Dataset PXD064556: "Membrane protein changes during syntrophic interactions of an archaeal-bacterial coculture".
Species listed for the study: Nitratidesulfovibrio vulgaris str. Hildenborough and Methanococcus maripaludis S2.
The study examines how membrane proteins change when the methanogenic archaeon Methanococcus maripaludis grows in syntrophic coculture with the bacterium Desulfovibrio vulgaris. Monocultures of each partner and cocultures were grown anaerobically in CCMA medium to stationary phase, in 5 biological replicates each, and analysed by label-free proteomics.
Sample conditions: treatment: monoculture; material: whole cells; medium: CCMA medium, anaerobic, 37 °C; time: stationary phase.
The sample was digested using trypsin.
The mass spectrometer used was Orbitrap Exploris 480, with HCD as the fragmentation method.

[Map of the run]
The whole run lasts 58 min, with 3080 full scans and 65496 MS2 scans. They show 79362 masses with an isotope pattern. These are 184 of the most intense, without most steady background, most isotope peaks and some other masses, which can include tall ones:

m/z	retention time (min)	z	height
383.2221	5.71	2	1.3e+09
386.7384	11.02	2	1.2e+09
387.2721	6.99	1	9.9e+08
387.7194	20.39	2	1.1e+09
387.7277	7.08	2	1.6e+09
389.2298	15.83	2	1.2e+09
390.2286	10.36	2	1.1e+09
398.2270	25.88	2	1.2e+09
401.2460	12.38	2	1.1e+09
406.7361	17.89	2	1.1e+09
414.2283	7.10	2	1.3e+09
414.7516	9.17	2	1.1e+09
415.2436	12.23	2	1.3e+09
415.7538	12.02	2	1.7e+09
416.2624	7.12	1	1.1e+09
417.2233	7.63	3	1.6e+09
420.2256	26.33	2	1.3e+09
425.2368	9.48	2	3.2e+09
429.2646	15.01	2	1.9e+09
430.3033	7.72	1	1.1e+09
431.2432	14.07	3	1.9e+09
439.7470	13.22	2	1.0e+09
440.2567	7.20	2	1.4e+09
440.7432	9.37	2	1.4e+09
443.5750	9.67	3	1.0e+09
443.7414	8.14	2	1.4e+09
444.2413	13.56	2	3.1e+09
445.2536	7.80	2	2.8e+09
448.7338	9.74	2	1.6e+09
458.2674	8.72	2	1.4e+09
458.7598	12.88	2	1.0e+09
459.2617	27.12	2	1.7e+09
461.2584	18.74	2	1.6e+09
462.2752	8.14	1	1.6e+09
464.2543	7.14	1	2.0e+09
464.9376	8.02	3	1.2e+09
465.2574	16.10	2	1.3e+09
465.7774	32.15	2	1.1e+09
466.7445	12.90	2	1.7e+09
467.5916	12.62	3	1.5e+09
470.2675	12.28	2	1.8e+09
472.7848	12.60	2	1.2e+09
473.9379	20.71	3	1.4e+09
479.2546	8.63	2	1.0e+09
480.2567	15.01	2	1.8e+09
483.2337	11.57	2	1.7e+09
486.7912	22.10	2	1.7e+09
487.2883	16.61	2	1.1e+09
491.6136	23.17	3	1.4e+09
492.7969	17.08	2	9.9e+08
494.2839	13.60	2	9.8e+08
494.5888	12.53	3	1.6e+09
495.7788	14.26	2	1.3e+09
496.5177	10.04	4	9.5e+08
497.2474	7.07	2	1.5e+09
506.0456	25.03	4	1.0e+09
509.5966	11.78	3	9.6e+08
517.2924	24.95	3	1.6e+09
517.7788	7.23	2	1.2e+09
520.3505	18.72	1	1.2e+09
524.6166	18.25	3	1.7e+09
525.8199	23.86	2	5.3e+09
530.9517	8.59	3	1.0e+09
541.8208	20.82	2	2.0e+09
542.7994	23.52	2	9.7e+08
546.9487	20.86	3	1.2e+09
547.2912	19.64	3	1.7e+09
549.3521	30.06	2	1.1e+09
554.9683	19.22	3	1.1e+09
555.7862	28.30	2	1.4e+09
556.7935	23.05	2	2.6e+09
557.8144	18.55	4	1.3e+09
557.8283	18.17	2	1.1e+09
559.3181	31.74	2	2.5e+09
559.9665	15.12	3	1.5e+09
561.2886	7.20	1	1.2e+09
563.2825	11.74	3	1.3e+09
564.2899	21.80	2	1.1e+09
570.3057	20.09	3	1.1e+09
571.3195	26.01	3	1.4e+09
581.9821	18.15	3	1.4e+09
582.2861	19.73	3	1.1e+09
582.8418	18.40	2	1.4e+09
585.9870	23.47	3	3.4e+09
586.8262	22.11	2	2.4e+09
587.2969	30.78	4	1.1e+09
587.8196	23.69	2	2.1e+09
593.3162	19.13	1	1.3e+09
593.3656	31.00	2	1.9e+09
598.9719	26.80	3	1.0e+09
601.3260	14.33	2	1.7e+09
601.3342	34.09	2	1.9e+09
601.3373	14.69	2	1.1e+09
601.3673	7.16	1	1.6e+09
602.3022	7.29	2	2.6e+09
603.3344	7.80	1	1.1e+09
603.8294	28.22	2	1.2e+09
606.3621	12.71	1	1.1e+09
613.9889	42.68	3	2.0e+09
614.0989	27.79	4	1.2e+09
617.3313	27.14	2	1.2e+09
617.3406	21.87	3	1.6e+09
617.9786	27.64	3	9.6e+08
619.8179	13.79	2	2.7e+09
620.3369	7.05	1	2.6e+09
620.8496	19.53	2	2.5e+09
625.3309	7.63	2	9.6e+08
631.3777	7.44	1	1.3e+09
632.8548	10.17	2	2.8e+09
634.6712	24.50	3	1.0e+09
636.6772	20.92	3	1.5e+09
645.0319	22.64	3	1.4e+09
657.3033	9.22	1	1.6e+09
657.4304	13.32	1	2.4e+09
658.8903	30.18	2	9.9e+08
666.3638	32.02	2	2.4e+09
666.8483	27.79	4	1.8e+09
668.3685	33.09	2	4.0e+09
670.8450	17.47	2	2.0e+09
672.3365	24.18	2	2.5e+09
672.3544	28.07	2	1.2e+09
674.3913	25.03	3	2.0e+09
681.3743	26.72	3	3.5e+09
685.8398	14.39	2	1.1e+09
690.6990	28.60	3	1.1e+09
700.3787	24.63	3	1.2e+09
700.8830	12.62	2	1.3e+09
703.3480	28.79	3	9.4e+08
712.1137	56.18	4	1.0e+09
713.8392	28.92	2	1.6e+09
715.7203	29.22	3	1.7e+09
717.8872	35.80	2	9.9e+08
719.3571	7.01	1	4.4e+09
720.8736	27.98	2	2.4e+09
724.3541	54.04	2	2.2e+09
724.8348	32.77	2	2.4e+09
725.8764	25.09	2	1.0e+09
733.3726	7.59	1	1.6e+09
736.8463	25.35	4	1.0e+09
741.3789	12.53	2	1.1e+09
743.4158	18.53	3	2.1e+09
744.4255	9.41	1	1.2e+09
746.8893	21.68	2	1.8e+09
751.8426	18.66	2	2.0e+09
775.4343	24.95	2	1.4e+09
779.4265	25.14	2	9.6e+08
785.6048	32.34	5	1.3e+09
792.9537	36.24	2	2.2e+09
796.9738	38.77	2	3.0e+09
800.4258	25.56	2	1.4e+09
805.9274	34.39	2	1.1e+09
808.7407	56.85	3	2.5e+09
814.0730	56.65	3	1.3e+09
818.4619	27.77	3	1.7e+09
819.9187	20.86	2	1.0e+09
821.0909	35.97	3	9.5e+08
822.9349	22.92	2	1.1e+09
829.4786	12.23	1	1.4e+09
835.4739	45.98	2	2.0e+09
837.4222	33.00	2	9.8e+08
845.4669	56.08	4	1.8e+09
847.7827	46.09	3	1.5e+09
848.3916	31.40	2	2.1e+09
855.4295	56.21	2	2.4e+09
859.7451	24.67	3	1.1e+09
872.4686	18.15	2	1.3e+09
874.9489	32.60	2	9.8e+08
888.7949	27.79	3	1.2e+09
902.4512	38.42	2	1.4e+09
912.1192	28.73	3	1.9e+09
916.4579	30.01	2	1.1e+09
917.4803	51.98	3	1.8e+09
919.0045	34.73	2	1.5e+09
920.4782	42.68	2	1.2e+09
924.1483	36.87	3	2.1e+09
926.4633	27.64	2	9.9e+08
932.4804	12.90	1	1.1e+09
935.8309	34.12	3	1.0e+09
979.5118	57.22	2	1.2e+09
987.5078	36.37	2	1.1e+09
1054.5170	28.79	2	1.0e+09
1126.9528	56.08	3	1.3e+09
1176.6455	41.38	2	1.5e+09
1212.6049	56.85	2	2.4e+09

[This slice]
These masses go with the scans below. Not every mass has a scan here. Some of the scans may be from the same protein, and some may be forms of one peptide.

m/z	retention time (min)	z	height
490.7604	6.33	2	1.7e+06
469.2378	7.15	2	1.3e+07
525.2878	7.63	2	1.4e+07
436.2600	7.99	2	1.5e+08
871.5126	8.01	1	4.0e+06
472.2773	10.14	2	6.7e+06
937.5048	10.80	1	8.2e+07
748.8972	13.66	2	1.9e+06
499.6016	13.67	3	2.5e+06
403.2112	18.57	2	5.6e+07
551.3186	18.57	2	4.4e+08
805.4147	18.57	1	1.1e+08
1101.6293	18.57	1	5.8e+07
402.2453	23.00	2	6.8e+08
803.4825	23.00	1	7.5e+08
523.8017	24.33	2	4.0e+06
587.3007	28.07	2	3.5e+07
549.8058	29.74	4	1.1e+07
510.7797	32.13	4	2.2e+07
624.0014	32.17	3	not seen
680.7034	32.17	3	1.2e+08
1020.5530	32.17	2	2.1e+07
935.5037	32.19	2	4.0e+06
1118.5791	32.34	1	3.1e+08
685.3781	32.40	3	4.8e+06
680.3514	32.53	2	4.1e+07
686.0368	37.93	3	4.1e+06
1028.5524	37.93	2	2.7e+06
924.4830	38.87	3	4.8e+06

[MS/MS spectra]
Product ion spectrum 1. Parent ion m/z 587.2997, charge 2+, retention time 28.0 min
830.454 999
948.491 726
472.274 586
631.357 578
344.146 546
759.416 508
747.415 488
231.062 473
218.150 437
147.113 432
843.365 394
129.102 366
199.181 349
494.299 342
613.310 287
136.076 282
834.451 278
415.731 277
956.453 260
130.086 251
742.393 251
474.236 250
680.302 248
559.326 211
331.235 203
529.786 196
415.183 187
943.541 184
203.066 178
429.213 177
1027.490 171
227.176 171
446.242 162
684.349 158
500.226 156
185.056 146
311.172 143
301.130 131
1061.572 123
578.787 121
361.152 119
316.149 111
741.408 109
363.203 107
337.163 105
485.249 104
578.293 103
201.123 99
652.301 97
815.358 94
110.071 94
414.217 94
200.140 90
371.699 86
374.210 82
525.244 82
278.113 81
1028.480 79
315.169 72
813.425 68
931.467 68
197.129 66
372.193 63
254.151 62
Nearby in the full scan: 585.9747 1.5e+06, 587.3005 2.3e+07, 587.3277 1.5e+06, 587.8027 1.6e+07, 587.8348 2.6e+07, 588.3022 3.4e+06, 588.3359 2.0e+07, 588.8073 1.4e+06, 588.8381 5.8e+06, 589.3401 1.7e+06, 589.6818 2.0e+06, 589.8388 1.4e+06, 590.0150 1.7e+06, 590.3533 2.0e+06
Candidates:
  DDLAQHYLAK: very strong
Annotated peaks:
- imm. H, 110.071
- y1-18, 129.102
- y1-17, 130.086
- imm. Y, 136.076
- y1, 147.113
- y2-18, 200.140
- y2-17, 201.123
- a2, 203.066
- y2, 218.150
- b2, 231.062
- HY internal, 301.130
- a3, 316.149
- y3, 331.235
- AQH internal, 337.163
- b3, 344.146
- y6-17^2+, 371.699
- HYL internal, 414.217
- b4, 415.183
- y7^2+, 415.731
- y8^2+, 472.274
- HYLA internal, 485.249
- y4, 494.299
- AQHY internal, 500.226
- y9^2+, 529.786
- parent-18^2+, 578.293
- parent-17^2+, 578.787
- y5, 631.357
- b6, 680.302
- y6-17, 742.393
- y6, 759.416
- y7-17, 813.425
- y7, 830.454
- b7, 843.365
- y8, 943.541
- b8, 956.453
- b9, 1027.490

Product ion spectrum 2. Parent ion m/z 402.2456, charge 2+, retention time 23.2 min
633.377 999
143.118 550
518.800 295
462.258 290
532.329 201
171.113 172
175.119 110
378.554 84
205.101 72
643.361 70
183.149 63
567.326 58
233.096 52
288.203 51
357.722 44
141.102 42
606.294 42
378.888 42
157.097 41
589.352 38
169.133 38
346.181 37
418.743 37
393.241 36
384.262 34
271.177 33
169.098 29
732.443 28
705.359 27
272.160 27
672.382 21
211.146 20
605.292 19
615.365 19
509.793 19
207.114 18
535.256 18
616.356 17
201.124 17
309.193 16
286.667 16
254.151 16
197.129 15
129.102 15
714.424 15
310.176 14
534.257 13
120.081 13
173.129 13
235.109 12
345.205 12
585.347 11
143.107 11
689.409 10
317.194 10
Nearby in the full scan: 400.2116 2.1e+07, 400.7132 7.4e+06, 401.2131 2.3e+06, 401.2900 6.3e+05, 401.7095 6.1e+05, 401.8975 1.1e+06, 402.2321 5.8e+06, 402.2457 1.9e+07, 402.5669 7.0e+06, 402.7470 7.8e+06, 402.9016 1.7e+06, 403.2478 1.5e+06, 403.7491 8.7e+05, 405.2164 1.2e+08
Candidates:
  AVTMLIR: very strong
Annotated peaks:
- a2, 143.118
- b2, 171.113
- VT-28 internal, 173.129
- y1, 175.119
- VT internal, 201.124
- TM-28 internal, 205.101
- TM internal, 233.096
- b3-18, 254.151
- y2-17, 271.177
- b3, 272.160
- y2, 288.203
- y5^2+, 317.194
- TML internal, 346.181
- y6-18^2+, 357.722
- y3-17, 384.262
- parent-18^2+, 393.241
- y4, 532.329
- y5-18, 615.365
- y5-17, 616.356
- y5, 633.377
- y6, 732.443

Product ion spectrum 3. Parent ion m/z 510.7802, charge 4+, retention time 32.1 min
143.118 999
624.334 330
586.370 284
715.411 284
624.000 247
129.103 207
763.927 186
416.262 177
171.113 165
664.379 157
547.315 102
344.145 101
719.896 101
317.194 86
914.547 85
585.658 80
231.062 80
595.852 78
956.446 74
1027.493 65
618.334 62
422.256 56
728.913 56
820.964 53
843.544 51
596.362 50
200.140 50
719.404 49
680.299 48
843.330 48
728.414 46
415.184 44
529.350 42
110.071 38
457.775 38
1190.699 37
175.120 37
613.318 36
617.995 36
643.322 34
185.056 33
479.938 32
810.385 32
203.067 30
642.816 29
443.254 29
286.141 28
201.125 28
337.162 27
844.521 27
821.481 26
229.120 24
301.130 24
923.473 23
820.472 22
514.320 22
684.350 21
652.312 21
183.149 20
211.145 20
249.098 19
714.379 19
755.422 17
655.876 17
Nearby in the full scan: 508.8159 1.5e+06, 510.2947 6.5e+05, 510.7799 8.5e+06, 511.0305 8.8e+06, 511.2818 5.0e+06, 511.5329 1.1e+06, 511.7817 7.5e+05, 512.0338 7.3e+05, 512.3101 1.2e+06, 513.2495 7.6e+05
Candidates:
  GIDDLAQHYLAKEGIVAAR: very strong
Annotated peaks:
- imm. H, 110.071
- a2, 143.118
- b2, 171.113
- y1, 175.120
- AK internal, 200.140
- ID-28 internal, 201.125
- DD-28 internal, 203.067
- ID internal, 229.120
- DD internal, 231.062
- b3, 286.141
- HY internal, 301.130
- y3, 317.194
- AQH internal, 337.162
- IDD internal, 344.145
- DDLA internal, 415.184
- y4, 416.262
- y8^2+, 422.256
- y12^3+, 443.254
- y9^2+, 457.775
- y10^2+, 514.320
- y5, 529.350
- y15^3+, 547.315
- y16^3+, 585.658
- y6, 586.370
- y11^2+, 595.852
- y17^3+, 624.000
- y17^3+ 13C, 624.334
- y12-17^2+, 655.876
- y12^2+, 664.379
- y7, 715.411
- y13-18^2+, 719.404
- y13-17^2+, 719.896
- y13^2+, 728.414
- y13^2+ 13C, 728.913
- y14-17^2+, 755.422
- y14^2+, 763.927
- y15^2+, 820.472
- y9, 914.547
- y11, 1190.699

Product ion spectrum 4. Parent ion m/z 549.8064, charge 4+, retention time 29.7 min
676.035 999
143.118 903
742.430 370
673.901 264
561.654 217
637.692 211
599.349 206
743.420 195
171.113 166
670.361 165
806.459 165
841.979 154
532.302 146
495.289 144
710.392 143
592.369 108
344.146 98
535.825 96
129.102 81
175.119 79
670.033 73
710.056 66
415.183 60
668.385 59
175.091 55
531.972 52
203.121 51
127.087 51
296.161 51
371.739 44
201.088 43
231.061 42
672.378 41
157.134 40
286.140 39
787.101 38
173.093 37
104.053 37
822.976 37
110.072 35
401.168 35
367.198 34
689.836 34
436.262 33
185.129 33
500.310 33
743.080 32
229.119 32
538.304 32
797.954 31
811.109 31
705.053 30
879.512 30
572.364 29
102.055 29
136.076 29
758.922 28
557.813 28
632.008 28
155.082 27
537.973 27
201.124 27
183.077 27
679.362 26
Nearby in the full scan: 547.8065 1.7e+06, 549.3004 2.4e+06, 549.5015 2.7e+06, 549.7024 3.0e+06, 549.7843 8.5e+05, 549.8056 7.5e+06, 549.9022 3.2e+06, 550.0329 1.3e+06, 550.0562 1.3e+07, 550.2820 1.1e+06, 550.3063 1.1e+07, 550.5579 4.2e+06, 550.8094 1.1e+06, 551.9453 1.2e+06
Relative to scan 3, this peptide measures about 156.10 Da heavier. Shared peaks include that scan's b2, b3 and y1. Shifted by that mass, divided by the ion's charge: scan 3's y4 to 572.364 (y5 here), y8^2+ to 500.310 (y9^2+ here), y9^2+ to 535.825 (y10^2+ here), y10^2+ to 592.369 (y11^2+ here), y11^2+ to 673.901 (y12^2+ here).
Candidates:
  GIDDLAQHYLAKEGIVAARR: very strong
Annotated peaks:
- imm. E, 102.055
- imm. H, 110.072
- imm. Y, 136.076
- a2, 143.118
- LA-28 internal, 157.134
- b2, 171.113
- y1, 175.119
- LA internal, 185.129
- ID-28 internal, 201.124
- ID internal, 229.119
- DD internal, 231.061
- b3, 286.140
- IDD internal, 344.146
- y7^2+, 371.739
- b4, 401.168
- DDLA internal, 415.183
- y8^2+, 436.262
- y13^3+, 495.289
- y9^2+, 500.310
- y10^2+, 535.825
- y14^3+, 537.973
- y14^3+ 13C, 538.304
- y15^3+, 561.654
- y5, 572.364
- y11^2+, 592.369
- y16^3+, 599.349
- y17^3+, 637.692
- y12^2+, 673.901
- y18^3+, 676.035
- y13^2+, 742.430
- y14-17^2+, 797.954
- y14^2+, 806.459
- y15^2+, 841.979

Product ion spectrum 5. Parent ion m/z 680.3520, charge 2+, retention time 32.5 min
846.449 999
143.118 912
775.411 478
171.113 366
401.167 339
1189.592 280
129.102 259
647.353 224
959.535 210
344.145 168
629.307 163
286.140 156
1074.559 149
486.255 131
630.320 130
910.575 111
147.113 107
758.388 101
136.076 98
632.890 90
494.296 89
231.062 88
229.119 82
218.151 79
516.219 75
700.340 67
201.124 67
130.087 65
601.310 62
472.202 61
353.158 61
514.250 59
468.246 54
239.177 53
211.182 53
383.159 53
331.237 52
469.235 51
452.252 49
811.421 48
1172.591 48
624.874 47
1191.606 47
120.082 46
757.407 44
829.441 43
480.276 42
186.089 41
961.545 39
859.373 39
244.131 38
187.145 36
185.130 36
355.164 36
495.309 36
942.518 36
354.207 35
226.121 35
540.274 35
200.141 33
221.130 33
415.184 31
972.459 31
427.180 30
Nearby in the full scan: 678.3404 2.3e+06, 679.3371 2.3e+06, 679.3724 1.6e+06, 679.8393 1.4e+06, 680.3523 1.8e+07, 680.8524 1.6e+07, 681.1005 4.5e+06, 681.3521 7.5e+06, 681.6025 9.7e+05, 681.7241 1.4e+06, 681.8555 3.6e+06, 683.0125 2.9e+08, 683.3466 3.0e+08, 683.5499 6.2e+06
Compared with scan 1, the neutral mass is about 186.10 Da heavier. Recurring here: scan 1's y1, y2, y3 and y4.
Candidates:
  GIDDLAQH(ox)YLAK: strong
Annotated peaks:
- y1-18, 129.102
- y1-17, 130.087
- imm. Y, 136.076
- a2, 143.118
- y1, 147.113
- b2, 171.113
- LA internal, 185.130
- y2-18, 200.141
- y2-17, 201.124
- y2, 218.151
- ID internal, 229.119
- DD internal, 231.062
- b3, 286.140
- y3, 331.237
- IDD internal, 344.145
- AQH(ox) internal, 353.158
- b4-18, 383.159
- b4, 401.167
- DDLA internal, 415.184
- a5, 486.255
- y4, 494.296
- b5, 514.250
- AQH(ox)Y internal, 516.219
- y5-17, 630.320
- y5, 647.353
- y6-17, 758.388
- y6, 775.411
- y7, 846.449
- y8, 959.535
- y9, 1074.559
- y10, 1189.592

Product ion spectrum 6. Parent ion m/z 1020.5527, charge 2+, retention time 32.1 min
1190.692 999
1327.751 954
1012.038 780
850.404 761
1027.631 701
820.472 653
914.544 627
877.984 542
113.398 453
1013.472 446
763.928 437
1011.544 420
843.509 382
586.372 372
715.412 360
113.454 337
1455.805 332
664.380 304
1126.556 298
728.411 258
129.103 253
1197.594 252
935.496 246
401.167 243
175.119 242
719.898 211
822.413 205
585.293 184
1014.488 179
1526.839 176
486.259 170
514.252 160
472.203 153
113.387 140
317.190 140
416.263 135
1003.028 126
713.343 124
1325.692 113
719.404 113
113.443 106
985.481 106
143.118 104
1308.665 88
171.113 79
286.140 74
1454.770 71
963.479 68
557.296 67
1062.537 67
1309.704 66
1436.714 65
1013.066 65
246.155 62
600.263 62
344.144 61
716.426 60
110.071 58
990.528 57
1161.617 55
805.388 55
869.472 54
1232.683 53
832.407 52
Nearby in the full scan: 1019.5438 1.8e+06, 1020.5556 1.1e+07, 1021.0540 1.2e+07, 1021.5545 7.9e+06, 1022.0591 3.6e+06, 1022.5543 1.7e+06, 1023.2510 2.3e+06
Same neutral mass as scan 3, in a different charge state and at about the same time. Recurring here: scan 3's y6, y7, y9, y11, y12^2+, y13^2+, y14^2+ and y15^2+.
Candidates:
  GIDDLAQHYLAKEGIVAAR: very strong
Annotated peaks:
- imm. H, 110.071
- a2, 143.118
- b2, 171.113
- y1, 175.119
- y2, 246.155
- b3, 286.140
- IDD internal, 344.144
- b4, 401.167
- y4, 416.263
- a5, 486.259
- b5, 514.252
- a6, 557.296
- b6, 585.293
- y6, 586.372
- y12^2+, 664.380
- b7, 713.343
- y7, 715.412
- y13-18^2+, 719.404
- y13-17^2+, 719.898
- y13^2+, 728.411
- y14^2+, 763.928
- y15^2+, 820.472
- a8, 822.413
- y8, 843.509
- b8, 850.404
- y16-17^2+, 869.472
- y16^2+, 877.984
- y9, 914.544
- y17^2+, 935.496
- a9, 985.481
- parent-18^2+, 1011.544
- parent-17^2+, 1012.038
- b9, 1013.472
- y10, 1027.631
- b10, 1126.556
- y11, 1190.692
- b11, 1197.594
- b12-17, 1308.665
- b12, 1325.692
- y12, 1327.751
- b13-18, 1436.714
- y13, 1455.805
- y14, 1526.839

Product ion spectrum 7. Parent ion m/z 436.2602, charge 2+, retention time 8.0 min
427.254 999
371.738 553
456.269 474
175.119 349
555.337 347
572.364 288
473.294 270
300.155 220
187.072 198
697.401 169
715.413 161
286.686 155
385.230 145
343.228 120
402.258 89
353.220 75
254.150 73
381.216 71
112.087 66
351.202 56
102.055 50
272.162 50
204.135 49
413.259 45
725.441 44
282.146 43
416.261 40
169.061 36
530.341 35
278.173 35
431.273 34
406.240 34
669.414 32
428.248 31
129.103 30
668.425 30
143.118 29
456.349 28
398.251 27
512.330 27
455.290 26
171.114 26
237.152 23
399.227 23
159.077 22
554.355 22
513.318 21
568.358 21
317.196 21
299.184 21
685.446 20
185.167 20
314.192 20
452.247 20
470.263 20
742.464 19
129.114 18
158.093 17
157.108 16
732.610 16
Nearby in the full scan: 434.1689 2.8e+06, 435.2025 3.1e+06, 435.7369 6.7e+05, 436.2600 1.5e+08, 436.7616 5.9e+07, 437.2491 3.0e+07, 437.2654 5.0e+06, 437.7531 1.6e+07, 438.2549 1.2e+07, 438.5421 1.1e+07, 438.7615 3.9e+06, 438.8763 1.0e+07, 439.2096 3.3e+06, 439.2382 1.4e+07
Relative to scan 4, this peptide measures about 1324.69 Da lighter. The peaks in common include that scan's y1, y5 and y7^2+.
Candidates:
  EGIVAARR: very strong
Annotated peaks:
- a1, 102.055
- imm. R-17, 112.087
- imm. R, 129.114
- GI-28 internal, 143.118
- y1-18, 157.108
- y1-17, 158.093
- a2, 159.077
- b2-18, 169.061
- GI internal, 171.114
- y1, 175.119
- b2, 187.072
- y4^2+, 237.152
- a3, 272.162
- y5-17^2+, 278.173
- b3-18, 282.146
- y5^2+, 286.686
- AAR internal, 299.184
- b3, 300.155
- y2-17, 314.192
- y6^2+, 343.228
- y7^2+, 371.738
- b4-18, 381.216
- y3-17, 385.230
- VAAR internal, 398.251
- b4, 399.227
- y3, 402.258
- parent-18^2+, 427.254
- b5-18, 452.247
- y4-17, 456.269
- b5, 470.263
- y4, 473.294
- y5-17, 555.337
- y5, 572.364
- y6-17, 668.425
- y6, 685.446
- b7, 697.401
- y7-17, 725.441
- y7, 742.464

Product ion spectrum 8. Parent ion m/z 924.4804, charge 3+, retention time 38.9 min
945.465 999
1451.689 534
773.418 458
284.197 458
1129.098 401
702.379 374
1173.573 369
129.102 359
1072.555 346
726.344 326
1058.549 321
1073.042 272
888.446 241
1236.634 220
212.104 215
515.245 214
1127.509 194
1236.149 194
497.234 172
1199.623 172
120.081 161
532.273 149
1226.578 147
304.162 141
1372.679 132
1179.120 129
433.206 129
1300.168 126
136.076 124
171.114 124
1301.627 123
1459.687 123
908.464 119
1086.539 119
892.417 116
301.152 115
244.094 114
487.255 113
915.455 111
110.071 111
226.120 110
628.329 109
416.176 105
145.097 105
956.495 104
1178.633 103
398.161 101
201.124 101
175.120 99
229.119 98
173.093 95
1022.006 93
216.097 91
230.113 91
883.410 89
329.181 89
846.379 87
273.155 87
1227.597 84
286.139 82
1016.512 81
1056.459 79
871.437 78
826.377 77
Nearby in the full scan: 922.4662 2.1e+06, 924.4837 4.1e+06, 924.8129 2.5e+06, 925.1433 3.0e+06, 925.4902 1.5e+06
Candidates:
  ATGANVITNIKDLSAQDLGDAGLVEER picked at isotope +1: strong
Annotated peaks:
- a2, 145.097
- LG internal, 171.114
- b2, 173.093
- y1, 175.120
- LS internal, 201.124
- b3-18, 212.104
- TN internal, 216.097
- DL internal, 229.119
- b3, 230.113
- QD internal, 244.094
- a4, 273.155
- DLG internal, 286.139
- b4, 301.152
- y2, 304.162
- ITN internal, 329.181
- y3-17, 416.176
- y3, 433.206
- b6-17, 497.234
- y4-17, 515.245
- y4, 532.273
- y5-17, 628.329
- y6, 702.379
- y7, 773.418
- y8, 888.446
- y17^2+, 908.464
- y9, 945.465
- y18-17^2+, 956.495
- y10, 1058.549
- y20^2+, 1072.555
- y21^2+, 1129.098
- y11, 1173.573
- y22^2+, 1178.633
- y12, 1301.627
- y13, 1372.679
- y14, 1459.687

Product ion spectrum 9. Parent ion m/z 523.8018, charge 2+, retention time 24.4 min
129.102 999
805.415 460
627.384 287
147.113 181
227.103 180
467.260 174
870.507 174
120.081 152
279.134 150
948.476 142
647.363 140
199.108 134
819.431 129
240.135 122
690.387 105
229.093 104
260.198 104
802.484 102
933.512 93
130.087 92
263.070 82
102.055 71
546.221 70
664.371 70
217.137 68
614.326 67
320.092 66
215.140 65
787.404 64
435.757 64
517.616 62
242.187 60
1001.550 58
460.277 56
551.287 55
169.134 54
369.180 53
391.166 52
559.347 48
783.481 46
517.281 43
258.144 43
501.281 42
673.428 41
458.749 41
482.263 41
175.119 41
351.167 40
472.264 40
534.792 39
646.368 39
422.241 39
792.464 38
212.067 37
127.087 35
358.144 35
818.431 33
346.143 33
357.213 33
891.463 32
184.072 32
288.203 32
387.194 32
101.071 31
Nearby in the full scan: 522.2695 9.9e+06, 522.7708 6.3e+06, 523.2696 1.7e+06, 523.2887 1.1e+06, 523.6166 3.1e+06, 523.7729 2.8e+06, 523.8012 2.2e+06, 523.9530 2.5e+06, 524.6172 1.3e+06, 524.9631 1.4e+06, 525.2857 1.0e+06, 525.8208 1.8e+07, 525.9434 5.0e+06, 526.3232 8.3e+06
Candidates:
  LKDMVAEIK: very strong
Annotated peaks:
- imm. E, 102.055
- y1-18, 129.102
- y1-17, 130.087
- y1, 147.113
- b2, 242.187
- y2, 260.198
- DMV internal, 346.143
- b3, 357.213
- y8-17^2+, 458.749
- y4, 460.277
- y8^2+, 467.260
- y5, 559.347
- y6, 690.387
- b7, 787.404
- y7, 805.415
- y8, 933.512

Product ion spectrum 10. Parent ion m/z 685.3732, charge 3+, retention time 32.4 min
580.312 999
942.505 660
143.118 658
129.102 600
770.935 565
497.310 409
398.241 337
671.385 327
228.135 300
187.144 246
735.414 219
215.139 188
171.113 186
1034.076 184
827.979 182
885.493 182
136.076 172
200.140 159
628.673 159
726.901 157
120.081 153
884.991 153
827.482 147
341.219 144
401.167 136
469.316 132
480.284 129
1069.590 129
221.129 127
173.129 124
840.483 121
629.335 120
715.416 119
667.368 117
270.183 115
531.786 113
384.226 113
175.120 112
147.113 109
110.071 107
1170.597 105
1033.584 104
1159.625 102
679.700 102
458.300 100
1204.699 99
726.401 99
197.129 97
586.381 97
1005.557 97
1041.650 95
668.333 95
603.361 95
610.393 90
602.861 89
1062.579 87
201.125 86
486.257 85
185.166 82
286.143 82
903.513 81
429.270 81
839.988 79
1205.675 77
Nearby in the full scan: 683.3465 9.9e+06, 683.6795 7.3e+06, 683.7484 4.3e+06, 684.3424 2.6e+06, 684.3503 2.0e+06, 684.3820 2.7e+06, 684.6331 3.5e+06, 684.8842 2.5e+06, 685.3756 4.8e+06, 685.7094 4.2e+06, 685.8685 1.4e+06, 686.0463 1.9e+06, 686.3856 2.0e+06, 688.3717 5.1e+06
Compared with scan 3, the neutral mass is about 14.01 Da heavier. Recurring here: that scan's b2, b3, y1 and y7. Moved by the same mass, divided by the ion's charge: scan 3's y8^2+ to 429.270, y11 to 1204.699, y11^2+ to 602.861, y12^2+ to 671.385, y13^2+ to 735.414.
Candidates:
  GIDDLAQHYLAK(me)EGIVAAR: strong
Annotated peaks:
- imm. H, 110.071
- imm. Y, 136.076
- a2, 143.118
- b2, 171.113
- y1, 175.120
- GIV internal, 270.183
- b3, 286.143
- GIVA internal, 341.219
- b4, 401.167
- y8^2+, 429.270
- y11^2+, 602.861
- y11^2+ 13C, 603.361
- y17^3+, 628.673
- y12^2+, 671.385
- parent-17^3+, 679.700
- y7, 715.416
- y13-18^2+, 726.401
- y13-17^2+, 726.901
- y13^2+, 735.414
- y14^2+, 770.935
- y15^2+, 827.482
- y15^2+ 13C, 827.979
- y8-17, 840.483
- y16^2+, 884.991
- y16^2+ 13C, 885.493
- y17^2+, 942.505
- y10, 1041.650
- y11, 1204.699

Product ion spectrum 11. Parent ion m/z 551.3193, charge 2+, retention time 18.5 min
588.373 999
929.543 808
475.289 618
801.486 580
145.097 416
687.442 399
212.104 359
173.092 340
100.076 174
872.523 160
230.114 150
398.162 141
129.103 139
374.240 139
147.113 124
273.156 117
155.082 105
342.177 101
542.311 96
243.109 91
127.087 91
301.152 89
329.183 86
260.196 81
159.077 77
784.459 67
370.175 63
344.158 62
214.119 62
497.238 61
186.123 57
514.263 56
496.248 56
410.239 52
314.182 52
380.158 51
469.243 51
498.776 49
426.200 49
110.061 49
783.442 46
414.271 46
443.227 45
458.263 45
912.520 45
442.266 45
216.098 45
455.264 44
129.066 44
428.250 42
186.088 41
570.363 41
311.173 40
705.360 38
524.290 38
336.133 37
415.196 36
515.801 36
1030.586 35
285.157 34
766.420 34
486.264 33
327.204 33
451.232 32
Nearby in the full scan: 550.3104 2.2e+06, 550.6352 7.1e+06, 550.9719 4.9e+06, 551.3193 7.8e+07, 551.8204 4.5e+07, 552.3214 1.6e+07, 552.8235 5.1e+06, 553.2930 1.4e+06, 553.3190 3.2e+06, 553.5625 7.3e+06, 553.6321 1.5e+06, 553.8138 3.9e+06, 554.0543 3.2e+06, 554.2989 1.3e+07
Candidates:
  ATGANVITNIK: very strong
Annotated peaks:
- GA internal, 129.066
- y1-18, 129.103
- a2, 145.097
- y1, 147.113
- b2-18, 155.082
- TG internal, 159.077
- b2, 173.092
- AN internal, 186.088
- NV-28 internal, 186.123
- b3-18, 212.104
- NV internal, 214.119
- TN internal, 216.098
- b3, 230.114
- GAN internal, 243.109
- y2, 260.196
- a4, 273.156
- ANV internal, 285.157
- b4, 301.152
- ITN-18 internal, 311.173
- NVI internal, 327.204
- ITN internal, 329.183
- GANV internal, 342.177
- TGAN internal, 344.158
- y3, 374.240
- b5, 415.196
- y8-17^2+, 428.250
- ITNI internal, 442.266
- y4-17, 458.263
- y4, 475.289
- b6-18, 496.248
- b6-17, 497.238
- b6, 514.263
- y10^2+, 515.801
- parent-18^2+, 542.311
- y5-18, 570.363
- y5, 588.373
- y6, 687.442
- y7-17, 784.459
- y7, 801.486
- y8, 872.523
- y9-17, 912.520
- y9, 929.543
- y10, 1030.586

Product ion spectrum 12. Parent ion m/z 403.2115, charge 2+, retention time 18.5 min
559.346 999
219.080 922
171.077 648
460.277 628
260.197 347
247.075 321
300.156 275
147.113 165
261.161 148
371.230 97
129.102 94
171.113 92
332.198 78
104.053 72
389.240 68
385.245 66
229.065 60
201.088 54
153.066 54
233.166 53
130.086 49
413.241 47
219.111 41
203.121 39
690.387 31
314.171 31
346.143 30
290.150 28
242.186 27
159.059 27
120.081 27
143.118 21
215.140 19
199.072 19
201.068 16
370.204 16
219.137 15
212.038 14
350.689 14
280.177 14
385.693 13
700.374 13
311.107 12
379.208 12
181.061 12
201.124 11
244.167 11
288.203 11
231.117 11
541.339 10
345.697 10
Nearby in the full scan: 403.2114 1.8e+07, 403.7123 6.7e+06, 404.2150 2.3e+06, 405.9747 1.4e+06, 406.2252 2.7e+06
Relative to scan 9, this peptide measures about 241.18 Da lighter. Shared peaks include that scan's y1, y2, y4, y5 and y6.
Candidates:
  DMVAEIK: very strong
Annotated peaks:
- imm. M, 104.053
- y1-18, 129.102
- y1-17, 130.086
- VA-28 internal, 143.118
- y1, 147.113
- VA internal, 171.113
- AE internal, 201.088
- MV-28 internal, 203.121
- a2, 219.080
- b2-18, 229.065
- MV internal, 231.117
- y2-18, 242.186
- b2, 247.075
- y2, 260.197
- y5^2+, 280.177
- VAE internal, 300.156
- AEI internal, 314.171
- y6^2+, 345.697
- b3, 346.143
- y3-18, 371.230
- y3, 389.240
- VAEI internal, 413.241
- y4, 460.277
- y5-18, 541.339
- y5, 559.346
- y6, 690.387

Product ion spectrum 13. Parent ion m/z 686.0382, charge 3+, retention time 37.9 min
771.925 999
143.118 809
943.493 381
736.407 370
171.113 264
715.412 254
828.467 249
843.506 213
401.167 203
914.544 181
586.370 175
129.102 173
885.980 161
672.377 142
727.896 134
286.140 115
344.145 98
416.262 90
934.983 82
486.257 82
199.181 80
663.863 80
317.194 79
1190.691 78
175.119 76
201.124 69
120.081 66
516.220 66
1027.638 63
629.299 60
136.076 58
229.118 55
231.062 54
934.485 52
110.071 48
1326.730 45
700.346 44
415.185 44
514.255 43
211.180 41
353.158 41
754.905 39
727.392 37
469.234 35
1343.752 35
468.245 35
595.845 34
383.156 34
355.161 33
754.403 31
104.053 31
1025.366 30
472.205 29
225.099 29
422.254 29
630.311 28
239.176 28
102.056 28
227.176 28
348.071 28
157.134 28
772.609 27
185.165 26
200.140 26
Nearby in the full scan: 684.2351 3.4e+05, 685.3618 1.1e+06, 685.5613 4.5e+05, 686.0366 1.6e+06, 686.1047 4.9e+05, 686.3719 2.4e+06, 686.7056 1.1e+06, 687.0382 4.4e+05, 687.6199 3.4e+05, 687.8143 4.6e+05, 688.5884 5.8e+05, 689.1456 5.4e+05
Relative to scan 3, the neutral mass is about 16.00 Da heavier. Shared peaks include scan 3's y3, y4, y6, y7, y8^2+, y9, y11 and y11^2+. Moved by the same mass, divided by the ion's charge: that scan's y12^2+ to 672.377, y13^2+ to 736.407, y14^2+ to 771.925, y15^2+ to 828.467.
Candidates:
  GIDDLAQH(ox)YLAKEGIVAAR: strong
Annotated peaks:
- imm. E, 102.056
- imm. H, 110.071
- imm. Y, 136.076
- a2, 143.118
- b2, 171.113
- y1, 175.119
- AK internal, 200.140
- ID-28 internal, 201.124
- ID internal, 229.118
- DD internal, 231.062
- b3, 286.140
- y3, 317.194
- IDD internal, 344.145
- AQH(ox) internal, 353.158
- b4-18, 383.156
- b4, 401.167
- DDLA internal, 415.185
- y4, 416.262
- y8^2+, 422.254
- a5, 486.257
- b5, 514.255
- AQH(ox)Y internal, 516.220
- y6, 586.370
- y11^2+, 595.845
- y12-17^2+, 663.863
- y12^2+, 672.377
- y7, 715.412
- y13-17^2+, 727.896
- y13^2+, 736.407
- y14^2+, 771.925
- y15^2+, 828.467
- y8, 843.506
- y16^2+, 885.980
- y9, 914.544
- y17-18^2+, 934.485
- y17-17^2+, 934.983
- y17^2+, 943.493
- y11, 1190.691
- y12-17, 1326.730
- y12, 1343.752

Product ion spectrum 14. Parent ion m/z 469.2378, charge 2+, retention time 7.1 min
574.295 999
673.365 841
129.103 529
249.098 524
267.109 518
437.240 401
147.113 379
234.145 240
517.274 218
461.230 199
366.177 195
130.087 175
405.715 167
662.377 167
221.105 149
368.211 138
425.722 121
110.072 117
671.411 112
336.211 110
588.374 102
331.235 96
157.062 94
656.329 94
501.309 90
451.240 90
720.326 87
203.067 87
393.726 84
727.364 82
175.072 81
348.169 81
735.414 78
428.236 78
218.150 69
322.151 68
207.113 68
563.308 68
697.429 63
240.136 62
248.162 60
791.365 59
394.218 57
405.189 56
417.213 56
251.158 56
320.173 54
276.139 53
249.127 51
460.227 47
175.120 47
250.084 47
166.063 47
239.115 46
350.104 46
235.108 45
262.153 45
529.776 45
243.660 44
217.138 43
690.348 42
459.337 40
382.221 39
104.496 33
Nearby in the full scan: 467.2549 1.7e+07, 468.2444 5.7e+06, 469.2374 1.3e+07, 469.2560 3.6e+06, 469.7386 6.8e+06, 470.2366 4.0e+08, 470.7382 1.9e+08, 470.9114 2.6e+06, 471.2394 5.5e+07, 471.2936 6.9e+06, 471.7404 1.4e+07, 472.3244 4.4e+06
Candidates:
  SDM(ox)EKLAK: very strong
Annotated peaks:
- y1-18, 129.103
- y1-17, 130.087
- y1, 147.113
- a2, 175.072
- b2, 203.067
- y2, 218.150
- y3, 331.235
- y6-64^2+, 336.211
- b3, 350.104
- y6^2+, 368.211
- y7-64^2+, 393.726
- y7-17^2+, 417.213
- y7^2+, 425.722
- parent-64^2+, 437.240
- y4, 459.337
- parent-18^2+, 460.227
- y5, 588.374
- b6-64, 656.329
- y6-64, 671.411
- b6, 720.326
- b7-64, 727.364
- y6, 735.414
- b7, 791.365
Likely co-fragmented peptide: EHVGPASSR/2 at m/z 470.24, with y1 175.120, y2 262.153, b2 267.109, b3 366.177, y5 517.274, y6 574.295, y7 673.365

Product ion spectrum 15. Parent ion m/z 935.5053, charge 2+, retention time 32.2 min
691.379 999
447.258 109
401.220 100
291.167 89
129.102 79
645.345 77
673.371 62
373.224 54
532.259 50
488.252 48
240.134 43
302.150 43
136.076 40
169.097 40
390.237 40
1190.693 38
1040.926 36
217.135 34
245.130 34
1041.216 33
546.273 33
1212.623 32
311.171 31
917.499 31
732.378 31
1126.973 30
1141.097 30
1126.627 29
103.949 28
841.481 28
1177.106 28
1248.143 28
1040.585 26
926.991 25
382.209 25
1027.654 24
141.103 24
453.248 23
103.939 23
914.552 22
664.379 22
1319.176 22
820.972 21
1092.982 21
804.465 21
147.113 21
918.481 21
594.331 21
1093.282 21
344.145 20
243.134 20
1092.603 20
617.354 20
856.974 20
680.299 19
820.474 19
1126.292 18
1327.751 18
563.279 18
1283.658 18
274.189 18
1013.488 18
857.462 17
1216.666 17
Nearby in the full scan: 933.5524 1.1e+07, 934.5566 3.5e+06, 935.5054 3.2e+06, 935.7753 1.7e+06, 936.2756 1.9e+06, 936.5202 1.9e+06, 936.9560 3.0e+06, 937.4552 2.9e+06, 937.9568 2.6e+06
Candidates:
  DDLAQHYLAKEGIVAAR: weak
Annotated peaks:
- imm. Y, 136.076
- b3, 344.145
- y12^2+, 664.379
- b6, 680.299
- y15^2+, 820.474
- y15^2+ 13C, 820.972
- y9, 914.552
- parent-17^2+, 926.991
- y11, 1190.693
- y12, 1327.751

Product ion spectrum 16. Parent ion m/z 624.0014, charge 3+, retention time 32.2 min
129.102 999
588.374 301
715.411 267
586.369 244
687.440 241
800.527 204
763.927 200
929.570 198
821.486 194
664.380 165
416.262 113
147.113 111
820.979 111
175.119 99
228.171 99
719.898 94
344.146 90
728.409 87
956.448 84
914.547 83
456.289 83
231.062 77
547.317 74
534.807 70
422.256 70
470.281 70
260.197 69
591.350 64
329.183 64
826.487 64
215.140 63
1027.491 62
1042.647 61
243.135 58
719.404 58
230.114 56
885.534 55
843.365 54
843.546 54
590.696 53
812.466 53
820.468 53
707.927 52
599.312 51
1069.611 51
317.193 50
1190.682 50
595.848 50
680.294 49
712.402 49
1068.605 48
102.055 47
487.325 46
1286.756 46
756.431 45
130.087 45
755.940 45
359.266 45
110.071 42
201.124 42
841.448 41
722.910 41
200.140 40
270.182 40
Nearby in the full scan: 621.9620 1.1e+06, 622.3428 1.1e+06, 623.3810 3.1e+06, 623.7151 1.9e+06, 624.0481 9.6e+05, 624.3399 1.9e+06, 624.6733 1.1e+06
Against scan 6, the neutral mass is about 170.11 Da lighter. The peaks in common include that scan's y6, y7, y9, y11, y12^2+, y13^2+, y14^2+ and y15^2+. Shifted by that mass: scan 6's b4 to 231.062 (b2 here), b5 to 344.146 (b3 here), b8 to 680.294 (b6 here), b9 to 843.365 (b7 here), b10 to 956.448 (b8 here).
Candidates:
  DDLAQHYLAKEGIVAAR: very strong
Annotated peaks:
- imm. E, 102.055
- imm. H, 110.071
- y1, 175.119
- b2, 231.062
- GIV internal, 270.182
- y3, 317.193
- AKE internal, 329.183
- b3, 344.146
- y4, 416.262
- y8^2+, 422.256
- y15^3+, 547.317
- y6, 586.369
- y11^2+, 595.848
- y12^2+, 664.380
- b6, 680.294
- y7, 715.411
- y13-18^2+, 719.404
- y13-17^2+, 719.898
- y13^2+, 728.409
- y14^2+, 763.927
- y15^2+, 820.468
- y8-17, 826.487
- b7, 843.365
- y9, 914.547
- b8, 956.448
- b9, 1027.491
- y11, 1190.682

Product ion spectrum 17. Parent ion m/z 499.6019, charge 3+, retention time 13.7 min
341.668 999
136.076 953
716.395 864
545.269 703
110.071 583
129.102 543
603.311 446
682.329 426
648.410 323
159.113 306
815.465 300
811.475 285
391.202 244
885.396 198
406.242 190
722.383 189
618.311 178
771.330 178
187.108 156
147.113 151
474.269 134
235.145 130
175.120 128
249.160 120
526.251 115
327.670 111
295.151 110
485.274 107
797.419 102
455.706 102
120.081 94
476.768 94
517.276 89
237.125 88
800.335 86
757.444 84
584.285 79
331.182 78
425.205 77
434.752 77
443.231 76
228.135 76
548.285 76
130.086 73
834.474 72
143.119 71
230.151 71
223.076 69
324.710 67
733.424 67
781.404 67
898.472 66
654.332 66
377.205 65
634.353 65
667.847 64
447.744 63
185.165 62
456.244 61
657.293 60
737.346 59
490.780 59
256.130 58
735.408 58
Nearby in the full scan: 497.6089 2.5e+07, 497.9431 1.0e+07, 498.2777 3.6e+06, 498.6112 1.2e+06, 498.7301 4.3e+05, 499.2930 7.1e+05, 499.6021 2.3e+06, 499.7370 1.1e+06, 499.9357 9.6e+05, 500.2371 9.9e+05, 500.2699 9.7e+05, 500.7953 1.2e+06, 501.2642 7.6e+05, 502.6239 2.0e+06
Candidates:
  RGTTEHVIEEVAR: very strong
Annotated peaks:
- imm. H, 110.071
- y1, 175.120
- b6^2+, 341.668
- b7^2+, 391.202
- b8^2+, 447.744
- y4, 474.269
- y8^2+, 476.768
- a5, 517.276
- b5, 545.269
- y5, 603.311
- a6, 654.332
- b6, 682.329
- y6, 716.395
- b7, 781.404
- y7, 815.465

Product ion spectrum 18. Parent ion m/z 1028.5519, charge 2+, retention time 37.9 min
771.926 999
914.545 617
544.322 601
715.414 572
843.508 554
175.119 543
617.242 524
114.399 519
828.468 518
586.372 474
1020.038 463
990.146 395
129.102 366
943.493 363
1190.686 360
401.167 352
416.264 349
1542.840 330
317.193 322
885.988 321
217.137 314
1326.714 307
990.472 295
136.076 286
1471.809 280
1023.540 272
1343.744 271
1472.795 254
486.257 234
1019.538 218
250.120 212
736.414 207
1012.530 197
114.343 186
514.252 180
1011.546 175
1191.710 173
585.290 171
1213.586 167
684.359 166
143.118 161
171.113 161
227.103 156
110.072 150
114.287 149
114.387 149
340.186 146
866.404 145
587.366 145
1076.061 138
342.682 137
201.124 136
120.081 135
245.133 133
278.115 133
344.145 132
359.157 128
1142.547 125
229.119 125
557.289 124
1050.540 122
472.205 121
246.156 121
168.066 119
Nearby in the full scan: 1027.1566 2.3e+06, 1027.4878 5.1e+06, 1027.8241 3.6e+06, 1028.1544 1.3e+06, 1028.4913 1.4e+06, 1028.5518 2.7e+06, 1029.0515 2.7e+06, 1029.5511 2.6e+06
The same neutral mass as scan 13, at another charge and at about the same time. Shared peaks include that scan's y9, y11, y12, y13^2+, y14^2+, y15^2+, y16^2+ and y17^2+.
Candidates:
  GIDDLAQH(ox)YLAKEGIVAAR: strong
Annotated peaks:
- imm. H, 110.072
- imm. Y, 136.076
- a2, 143.118
- b2, 171.113
- y1, 175.119
- ID-28 internal, 201.124
- ID internal, 229.119
- y2, 246.156
- y3, 317.193
- IDD internal, 344.145
- b4, 401.167
- y4, 416.264
- a5, 486.257
- b5, 514.252
- b6, 585.290
- y6, 586.372
- y7, 715.414
- y13^2+, 736.414
- y14^2+, 771.926
- y15^2+, 828.468
- y8, 843.508
- b8, 866.404
- y16^2+, 885.988
- y9, 914.545
- y17^2+, 943.493
- parent-18^2+, 1019.538
- parent-17^2+, 1020.038
- b10, 1142.547
- y11, 1190.686
- b11, 1213.586
- y12-17, 1326.714
- y12, 1343.744
- y13, 1471.809
- y14, 1542.840

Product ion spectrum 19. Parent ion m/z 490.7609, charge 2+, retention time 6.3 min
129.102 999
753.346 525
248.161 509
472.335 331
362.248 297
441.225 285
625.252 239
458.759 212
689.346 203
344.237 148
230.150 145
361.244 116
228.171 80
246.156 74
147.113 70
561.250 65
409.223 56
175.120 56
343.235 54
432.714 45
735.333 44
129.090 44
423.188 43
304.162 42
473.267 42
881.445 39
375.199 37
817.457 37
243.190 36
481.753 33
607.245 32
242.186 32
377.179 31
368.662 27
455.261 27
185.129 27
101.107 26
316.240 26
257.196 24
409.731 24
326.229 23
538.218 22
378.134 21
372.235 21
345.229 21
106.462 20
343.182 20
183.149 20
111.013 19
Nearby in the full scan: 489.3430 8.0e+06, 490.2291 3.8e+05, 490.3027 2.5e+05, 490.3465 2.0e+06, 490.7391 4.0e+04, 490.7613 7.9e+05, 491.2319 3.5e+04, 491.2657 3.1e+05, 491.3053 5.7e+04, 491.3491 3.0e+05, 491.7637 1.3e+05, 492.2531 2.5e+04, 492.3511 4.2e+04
Candidates:
  VKKSDM(ox)EK: very strong
Annotated peaks:
- imm. K, 101.107
- y1-18, 129.102
- y1, 147.113
- b2, 228.171
- y6-17^2+, 368.662
- y6^2+, 377.179
- y7-64^2+, 409.223
- y3, 423.188
- y7-17^2+, 432.714
- y7^2+, 441.225
- parent-64^2+, 458.759
- parent-18^2+, 481.753
- y4, 538.218
- y5-64, 561.250
- y5-18, 607.245
- y5, 625.252
- y6-64, 689.346
- y6-18, 735.333
- y6, 753.346
- y7, 881.445

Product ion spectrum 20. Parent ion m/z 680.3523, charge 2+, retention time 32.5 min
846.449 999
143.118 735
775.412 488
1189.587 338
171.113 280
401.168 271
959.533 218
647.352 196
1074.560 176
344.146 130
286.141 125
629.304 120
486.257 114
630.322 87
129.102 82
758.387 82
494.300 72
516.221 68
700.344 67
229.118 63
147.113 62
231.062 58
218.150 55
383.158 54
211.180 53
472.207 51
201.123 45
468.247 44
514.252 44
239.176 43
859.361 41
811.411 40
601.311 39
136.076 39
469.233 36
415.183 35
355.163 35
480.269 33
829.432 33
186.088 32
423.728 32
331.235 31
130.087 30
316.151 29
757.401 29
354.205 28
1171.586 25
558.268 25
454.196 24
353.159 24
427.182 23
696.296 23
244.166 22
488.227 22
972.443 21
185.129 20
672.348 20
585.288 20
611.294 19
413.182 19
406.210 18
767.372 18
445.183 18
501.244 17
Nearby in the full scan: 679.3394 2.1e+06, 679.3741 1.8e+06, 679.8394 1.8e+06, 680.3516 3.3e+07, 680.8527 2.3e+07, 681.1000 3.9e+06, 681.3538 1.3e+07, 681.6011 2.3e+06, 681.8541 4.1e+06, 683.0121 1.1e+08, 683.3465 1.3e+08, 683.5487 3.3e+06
The same precursor as scan 5 and at about the same time. Shared peaks include scan 5's y3, y4, y5, y6, y7, y8, y9 and y10.
Candidates:
  GIDDLAQH(ox)YLAK: strong
Annotated peaks:
- y1-18, 129.102
- y1-17, 130.087
- imm. Y, 136.076
- a2, 143.118
- y1, 147.113
- b2, 171.113
- LA internal, 185.129
- y2-17, 201.123
- y2, 218.150
- ID internal, 229.118
- DD internal, 231.062
- b3, 286.141
- y3, 331.235
- IDD internal, 344.146
- AQH(ox) internal, 353.159
- b4-18, 383.158
- b4, 401.168
- DDLA internal, 415.183
- y7^2+, 423.728
- QH(ox)Y internal, 445.183
- y8^2+, 480.269
- a5, 486.257
- y4, 494.300
- H(ox)YLA internal, 501.244
- b5, 514.252
- AQH(ox)Y internal, 516.221
- QH(ox)YL internal, 558.268
- b6, 585.288
- y5-17, 630.322
- y5, 647.352
- y6-17, 758.387
- y6, 775.412
- y7, 846.449
- y8, 959.533
- y9, 1074.560
- y10-18, 1171.586
- y10, 1189.587

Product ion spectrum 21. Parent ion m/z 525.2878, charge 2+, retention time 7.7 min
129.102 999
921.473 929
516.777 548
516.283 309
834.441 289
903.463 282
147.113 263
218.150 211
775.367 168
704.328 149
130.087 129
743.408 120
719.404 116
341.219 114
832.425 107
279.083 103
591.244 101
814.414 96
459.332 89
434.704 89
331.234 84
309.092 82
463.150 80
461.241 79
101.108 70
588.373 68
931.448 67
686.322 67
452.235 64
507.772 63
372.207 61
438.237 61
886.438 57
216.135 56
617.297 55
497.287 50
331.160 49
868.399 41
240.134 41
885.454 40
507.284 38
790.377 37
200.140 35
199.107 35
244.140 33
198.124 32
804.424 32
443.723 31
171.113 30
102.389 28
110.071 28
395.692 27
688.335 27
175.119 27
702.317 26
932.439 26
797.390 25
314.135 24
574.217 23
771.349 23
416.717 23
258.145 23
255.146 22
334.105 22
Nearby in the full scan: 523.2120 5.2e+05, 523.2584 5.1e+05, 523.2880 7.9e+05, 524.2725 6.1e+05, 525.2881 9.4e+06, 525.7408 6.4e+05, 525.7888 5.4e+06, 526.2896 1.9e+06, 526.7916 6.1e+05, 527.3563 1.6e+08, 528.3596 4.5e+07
Against scan 14, this peptide measures about 112.10 Da heavier. Shared peaks include that scan's y1, y2, y3, y4 and y5. Moved by the same mass: scan 14's b6 to 832.425 (b7 here), b7 to 903.463 (b8 here).
Candidates:
  KSDMEKLAK: very strong
Annotated peaks:
- a1, 101.108
- y1-18, 129.102
- y1-17, 130.087
- y1, 147.113
- b2-18, 198.124
- b2-17, 199.107
- y2-18, 200.140
- b2, 216.135
- y2, 218.150
- EK-18 internal, 240.134
- EK internal, 258.145
- b3-17, 314.135
- b3, 331.160
- y3, 331.234
- SDM internal, 334.105
- b7^2+, 416.717
- b8-17^2+, 443.723
- b8^2+, 452.235
- y4, 459.332
- y8^2+, 461.241
- SDME internal, 463.150
- parent-18^2+, 516.283
- parent-17^2+, 516.777
- b5-17, 574.217
- y5, 588.373
- b5, 591.244
- b6-17, 702.317
- a7, 804.424
- b7-18, 814.414
- b7, 832.425
- y7, 834.441
- b8-18, 885.454
- b8-17, 886.438
- b8, 903.463
- y8, 921.473

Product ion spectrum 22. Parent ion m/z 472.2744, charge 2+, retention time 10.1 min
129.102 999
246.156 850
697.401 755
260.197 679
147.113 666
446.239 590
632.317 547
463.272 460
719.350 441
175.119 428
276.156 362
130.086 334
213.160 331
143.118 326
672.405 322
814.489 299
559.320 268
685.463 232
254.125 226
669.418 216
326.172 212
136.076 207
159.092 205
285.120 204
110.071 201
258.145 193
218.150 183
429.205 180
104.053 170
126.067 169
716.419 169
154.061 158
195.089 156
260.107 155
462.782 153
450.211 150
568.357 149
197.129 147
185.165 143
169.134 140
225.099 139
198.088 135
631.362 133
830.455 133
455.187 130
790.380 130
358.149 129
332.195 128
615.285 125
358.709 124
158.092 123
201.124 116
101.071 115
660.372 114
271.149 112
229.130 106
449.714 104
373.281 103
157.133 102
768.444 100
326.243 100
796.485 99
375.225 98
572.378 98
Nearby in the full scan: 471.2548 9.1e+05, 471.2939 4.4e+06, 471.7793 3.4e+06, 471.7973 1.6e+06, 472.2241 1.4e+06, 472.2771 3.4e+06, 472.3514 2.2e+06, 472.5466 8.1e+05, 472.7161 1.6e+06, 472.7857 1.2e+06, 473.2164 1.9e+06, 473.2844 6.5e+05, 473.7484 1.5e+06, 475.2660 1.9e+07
Compared with scan 1, this peptide measures about 230.05 Da lighter. The peaks in common include that scan's y1, y2, y5 and y7.
Candidates:
  LAQHYLAK: moderate
Annotated peaks:
- imm. Q, 101.071
- imm. H, 110.071
- y1-18, 129.102
- y1-17, 130.086
- imm. Y, 136.076
- y1, 147.113
- a2, 157.133
- y2-17, 201.124
- y2, 218.150
- parent-18^2+, 463.272
- y5, 631.362
- y7, 830.455

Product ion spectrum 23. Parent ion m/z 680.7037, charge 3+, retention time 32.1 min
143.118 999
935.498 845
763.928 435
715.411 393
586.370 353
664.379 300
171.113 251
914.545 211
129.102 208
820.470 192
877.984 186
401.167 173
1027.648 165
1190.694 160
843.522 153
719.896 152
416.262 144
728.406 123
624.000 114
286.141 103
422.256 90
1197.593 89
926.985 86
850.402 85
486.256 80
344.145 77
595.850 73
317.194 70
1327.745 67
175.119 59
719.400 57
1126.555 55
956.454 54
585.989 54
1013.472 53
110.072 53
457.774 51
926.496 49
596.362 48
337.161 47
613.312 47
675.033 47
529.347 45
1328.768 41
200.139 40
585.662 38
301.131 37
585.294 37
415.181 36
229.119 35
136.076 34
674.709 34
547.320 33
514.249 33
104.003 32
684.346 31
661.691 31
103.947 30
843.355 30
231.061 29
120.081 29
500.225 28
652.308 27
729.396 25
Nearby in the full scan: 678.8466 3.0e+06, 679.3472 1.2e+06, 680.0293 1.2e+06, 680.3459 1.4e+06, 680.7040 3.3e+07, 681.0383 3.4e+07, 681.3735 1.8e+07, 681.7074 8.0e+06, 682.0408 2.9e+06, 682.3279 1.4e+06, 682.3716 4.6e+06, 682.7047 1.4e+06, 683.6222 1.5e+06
The same neutral mass as scan 6, in a different charge state and at about the same time. Recurring here: scan 6's y11, y12, y12^2+, y13^2+, y14^2+, y15^2+, y16^2+ and y17^2+.
Candidates:
  GIDDLAQHYLAKEGIVAAR: very strong
Annotated peaks:
- imm. H, 110.072
- imm. Y, 136.076
- a2, 143.118
- b2, 171.113
- y1, 175.119
- AK internal, 200.139
- ID internal, 229.119
- DD internal, 231.061
- b3, 286.141
- HY internal, 301.131
- y3, 317.194
- AQH internal, 337.161
- IDD internal, 344.145
- b4, 401.167
- DDLA internal, 415.181
- y4, 416.262
- y8^2+, 422.256
- y9^2+, 457.774
- a5, 486.256
- AQHY internal, 500.225
- b5, 514.249
- y5, 529.347
- b6, 585.294
- y16^3+, 585.662
- y6, 586.370
- y11^2+, 595.850
- y17^3+, 624.000
- y18^3+, 661.691
- y12^2+, 664.379
- parent-17^3+, 675.033
- y7, 715.411
- y13-18^2+, 719.400
- y13-17^2+, 719.896
- y13^2+, 728.406
- y14^2+, 763.928
- y15^2+, 820.470
- b8, 850.402
- y16^2+, 877.984
- y9, 914.545
- y17-18^2+, 926.496
- y17-17^2+, 926.985
- y17^2+, 935.498
- b9, 1013.472
- b10, 1126.555
- y11, 1190.694
- b11, 1197.593
- y12, 1327.745

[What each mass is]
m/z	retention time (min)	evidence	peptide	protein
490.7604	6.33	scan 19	VKKSDM(ox)EK	groL
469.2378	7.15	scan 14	SDM(ox)EKLAK	groL
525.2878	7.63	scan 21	KSDMEKLAK	groL
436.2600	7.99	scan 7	EGIVAARR	groL
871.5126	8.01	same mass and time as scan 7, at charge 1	EGIVAARR	groL
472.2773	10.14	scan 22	LAQHYLAK (uncertain)	groL, if the peptide is right
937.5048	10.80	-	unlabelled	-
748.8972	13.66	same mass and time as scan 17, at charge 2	RGTTEHVIEEVAR	groL
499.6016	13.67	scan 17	RGTTEHVIEEVAR	groL
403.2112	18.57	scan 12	DMVAEIK	groL
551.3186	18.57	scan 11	ATGANVITNIK	groL
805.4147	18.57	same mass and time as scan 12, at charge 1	DMVAEIK	groL
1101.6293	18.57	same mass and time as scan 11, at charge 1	ATGANVITNIK	groL
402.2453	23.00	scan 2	AVTMLIR	groL
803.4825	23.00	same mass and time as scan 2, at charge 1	AVTMLIR	groL
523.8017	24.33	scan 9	LKDMVAEIK	groL
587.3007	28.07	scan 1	DDLAQHYLAK	groL
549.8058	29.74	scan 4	GIDDLAQHYLAKEGIVAARR	groL
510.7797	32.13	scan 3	GIDDLAQHYLAKEGIVAAR	groL
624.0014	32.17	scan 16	DDLAQHYLAKEGIVAAR	groL
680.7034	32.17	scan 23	GIDDLAQHYLAKEGIVAAR	groL
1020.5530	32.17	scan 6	GIDDLAQHYLAKEGIVAAR	groL
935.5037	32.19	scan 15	DDLAQHYLAKEGIVAAR (only a guess)	groL, if the peptide is right
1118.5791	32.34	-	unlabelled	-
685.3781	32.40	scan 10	GIDDLAQHYLAK(me)EGIVAAR	groL
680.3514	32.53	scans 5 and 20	GIDDLAQH(ox)YLAK	groL
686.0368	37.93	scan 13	GIDDLAQH(ox)YLAKEGIVAAR	groL
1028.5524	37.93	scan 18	GIDDLAQH(ox)YLAKEGIVAAR	groL
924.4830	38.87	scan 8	ATGANVITNIKDLSAQDLGDAGLVEER picked at isotope +1	a variant or close relative of groL

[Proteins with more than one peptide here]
- Scans 1, 2, 3, 4, 5, 6, 7, 8, 9, 10, 11, 12, 13, 14, 16, 17, 18, 19, 20, 21 and 23: 15 peptides of Thermosome subunit (groL, A0A2L1CBG1) or of its close relatives. Scans 15 and 22 may belong here too.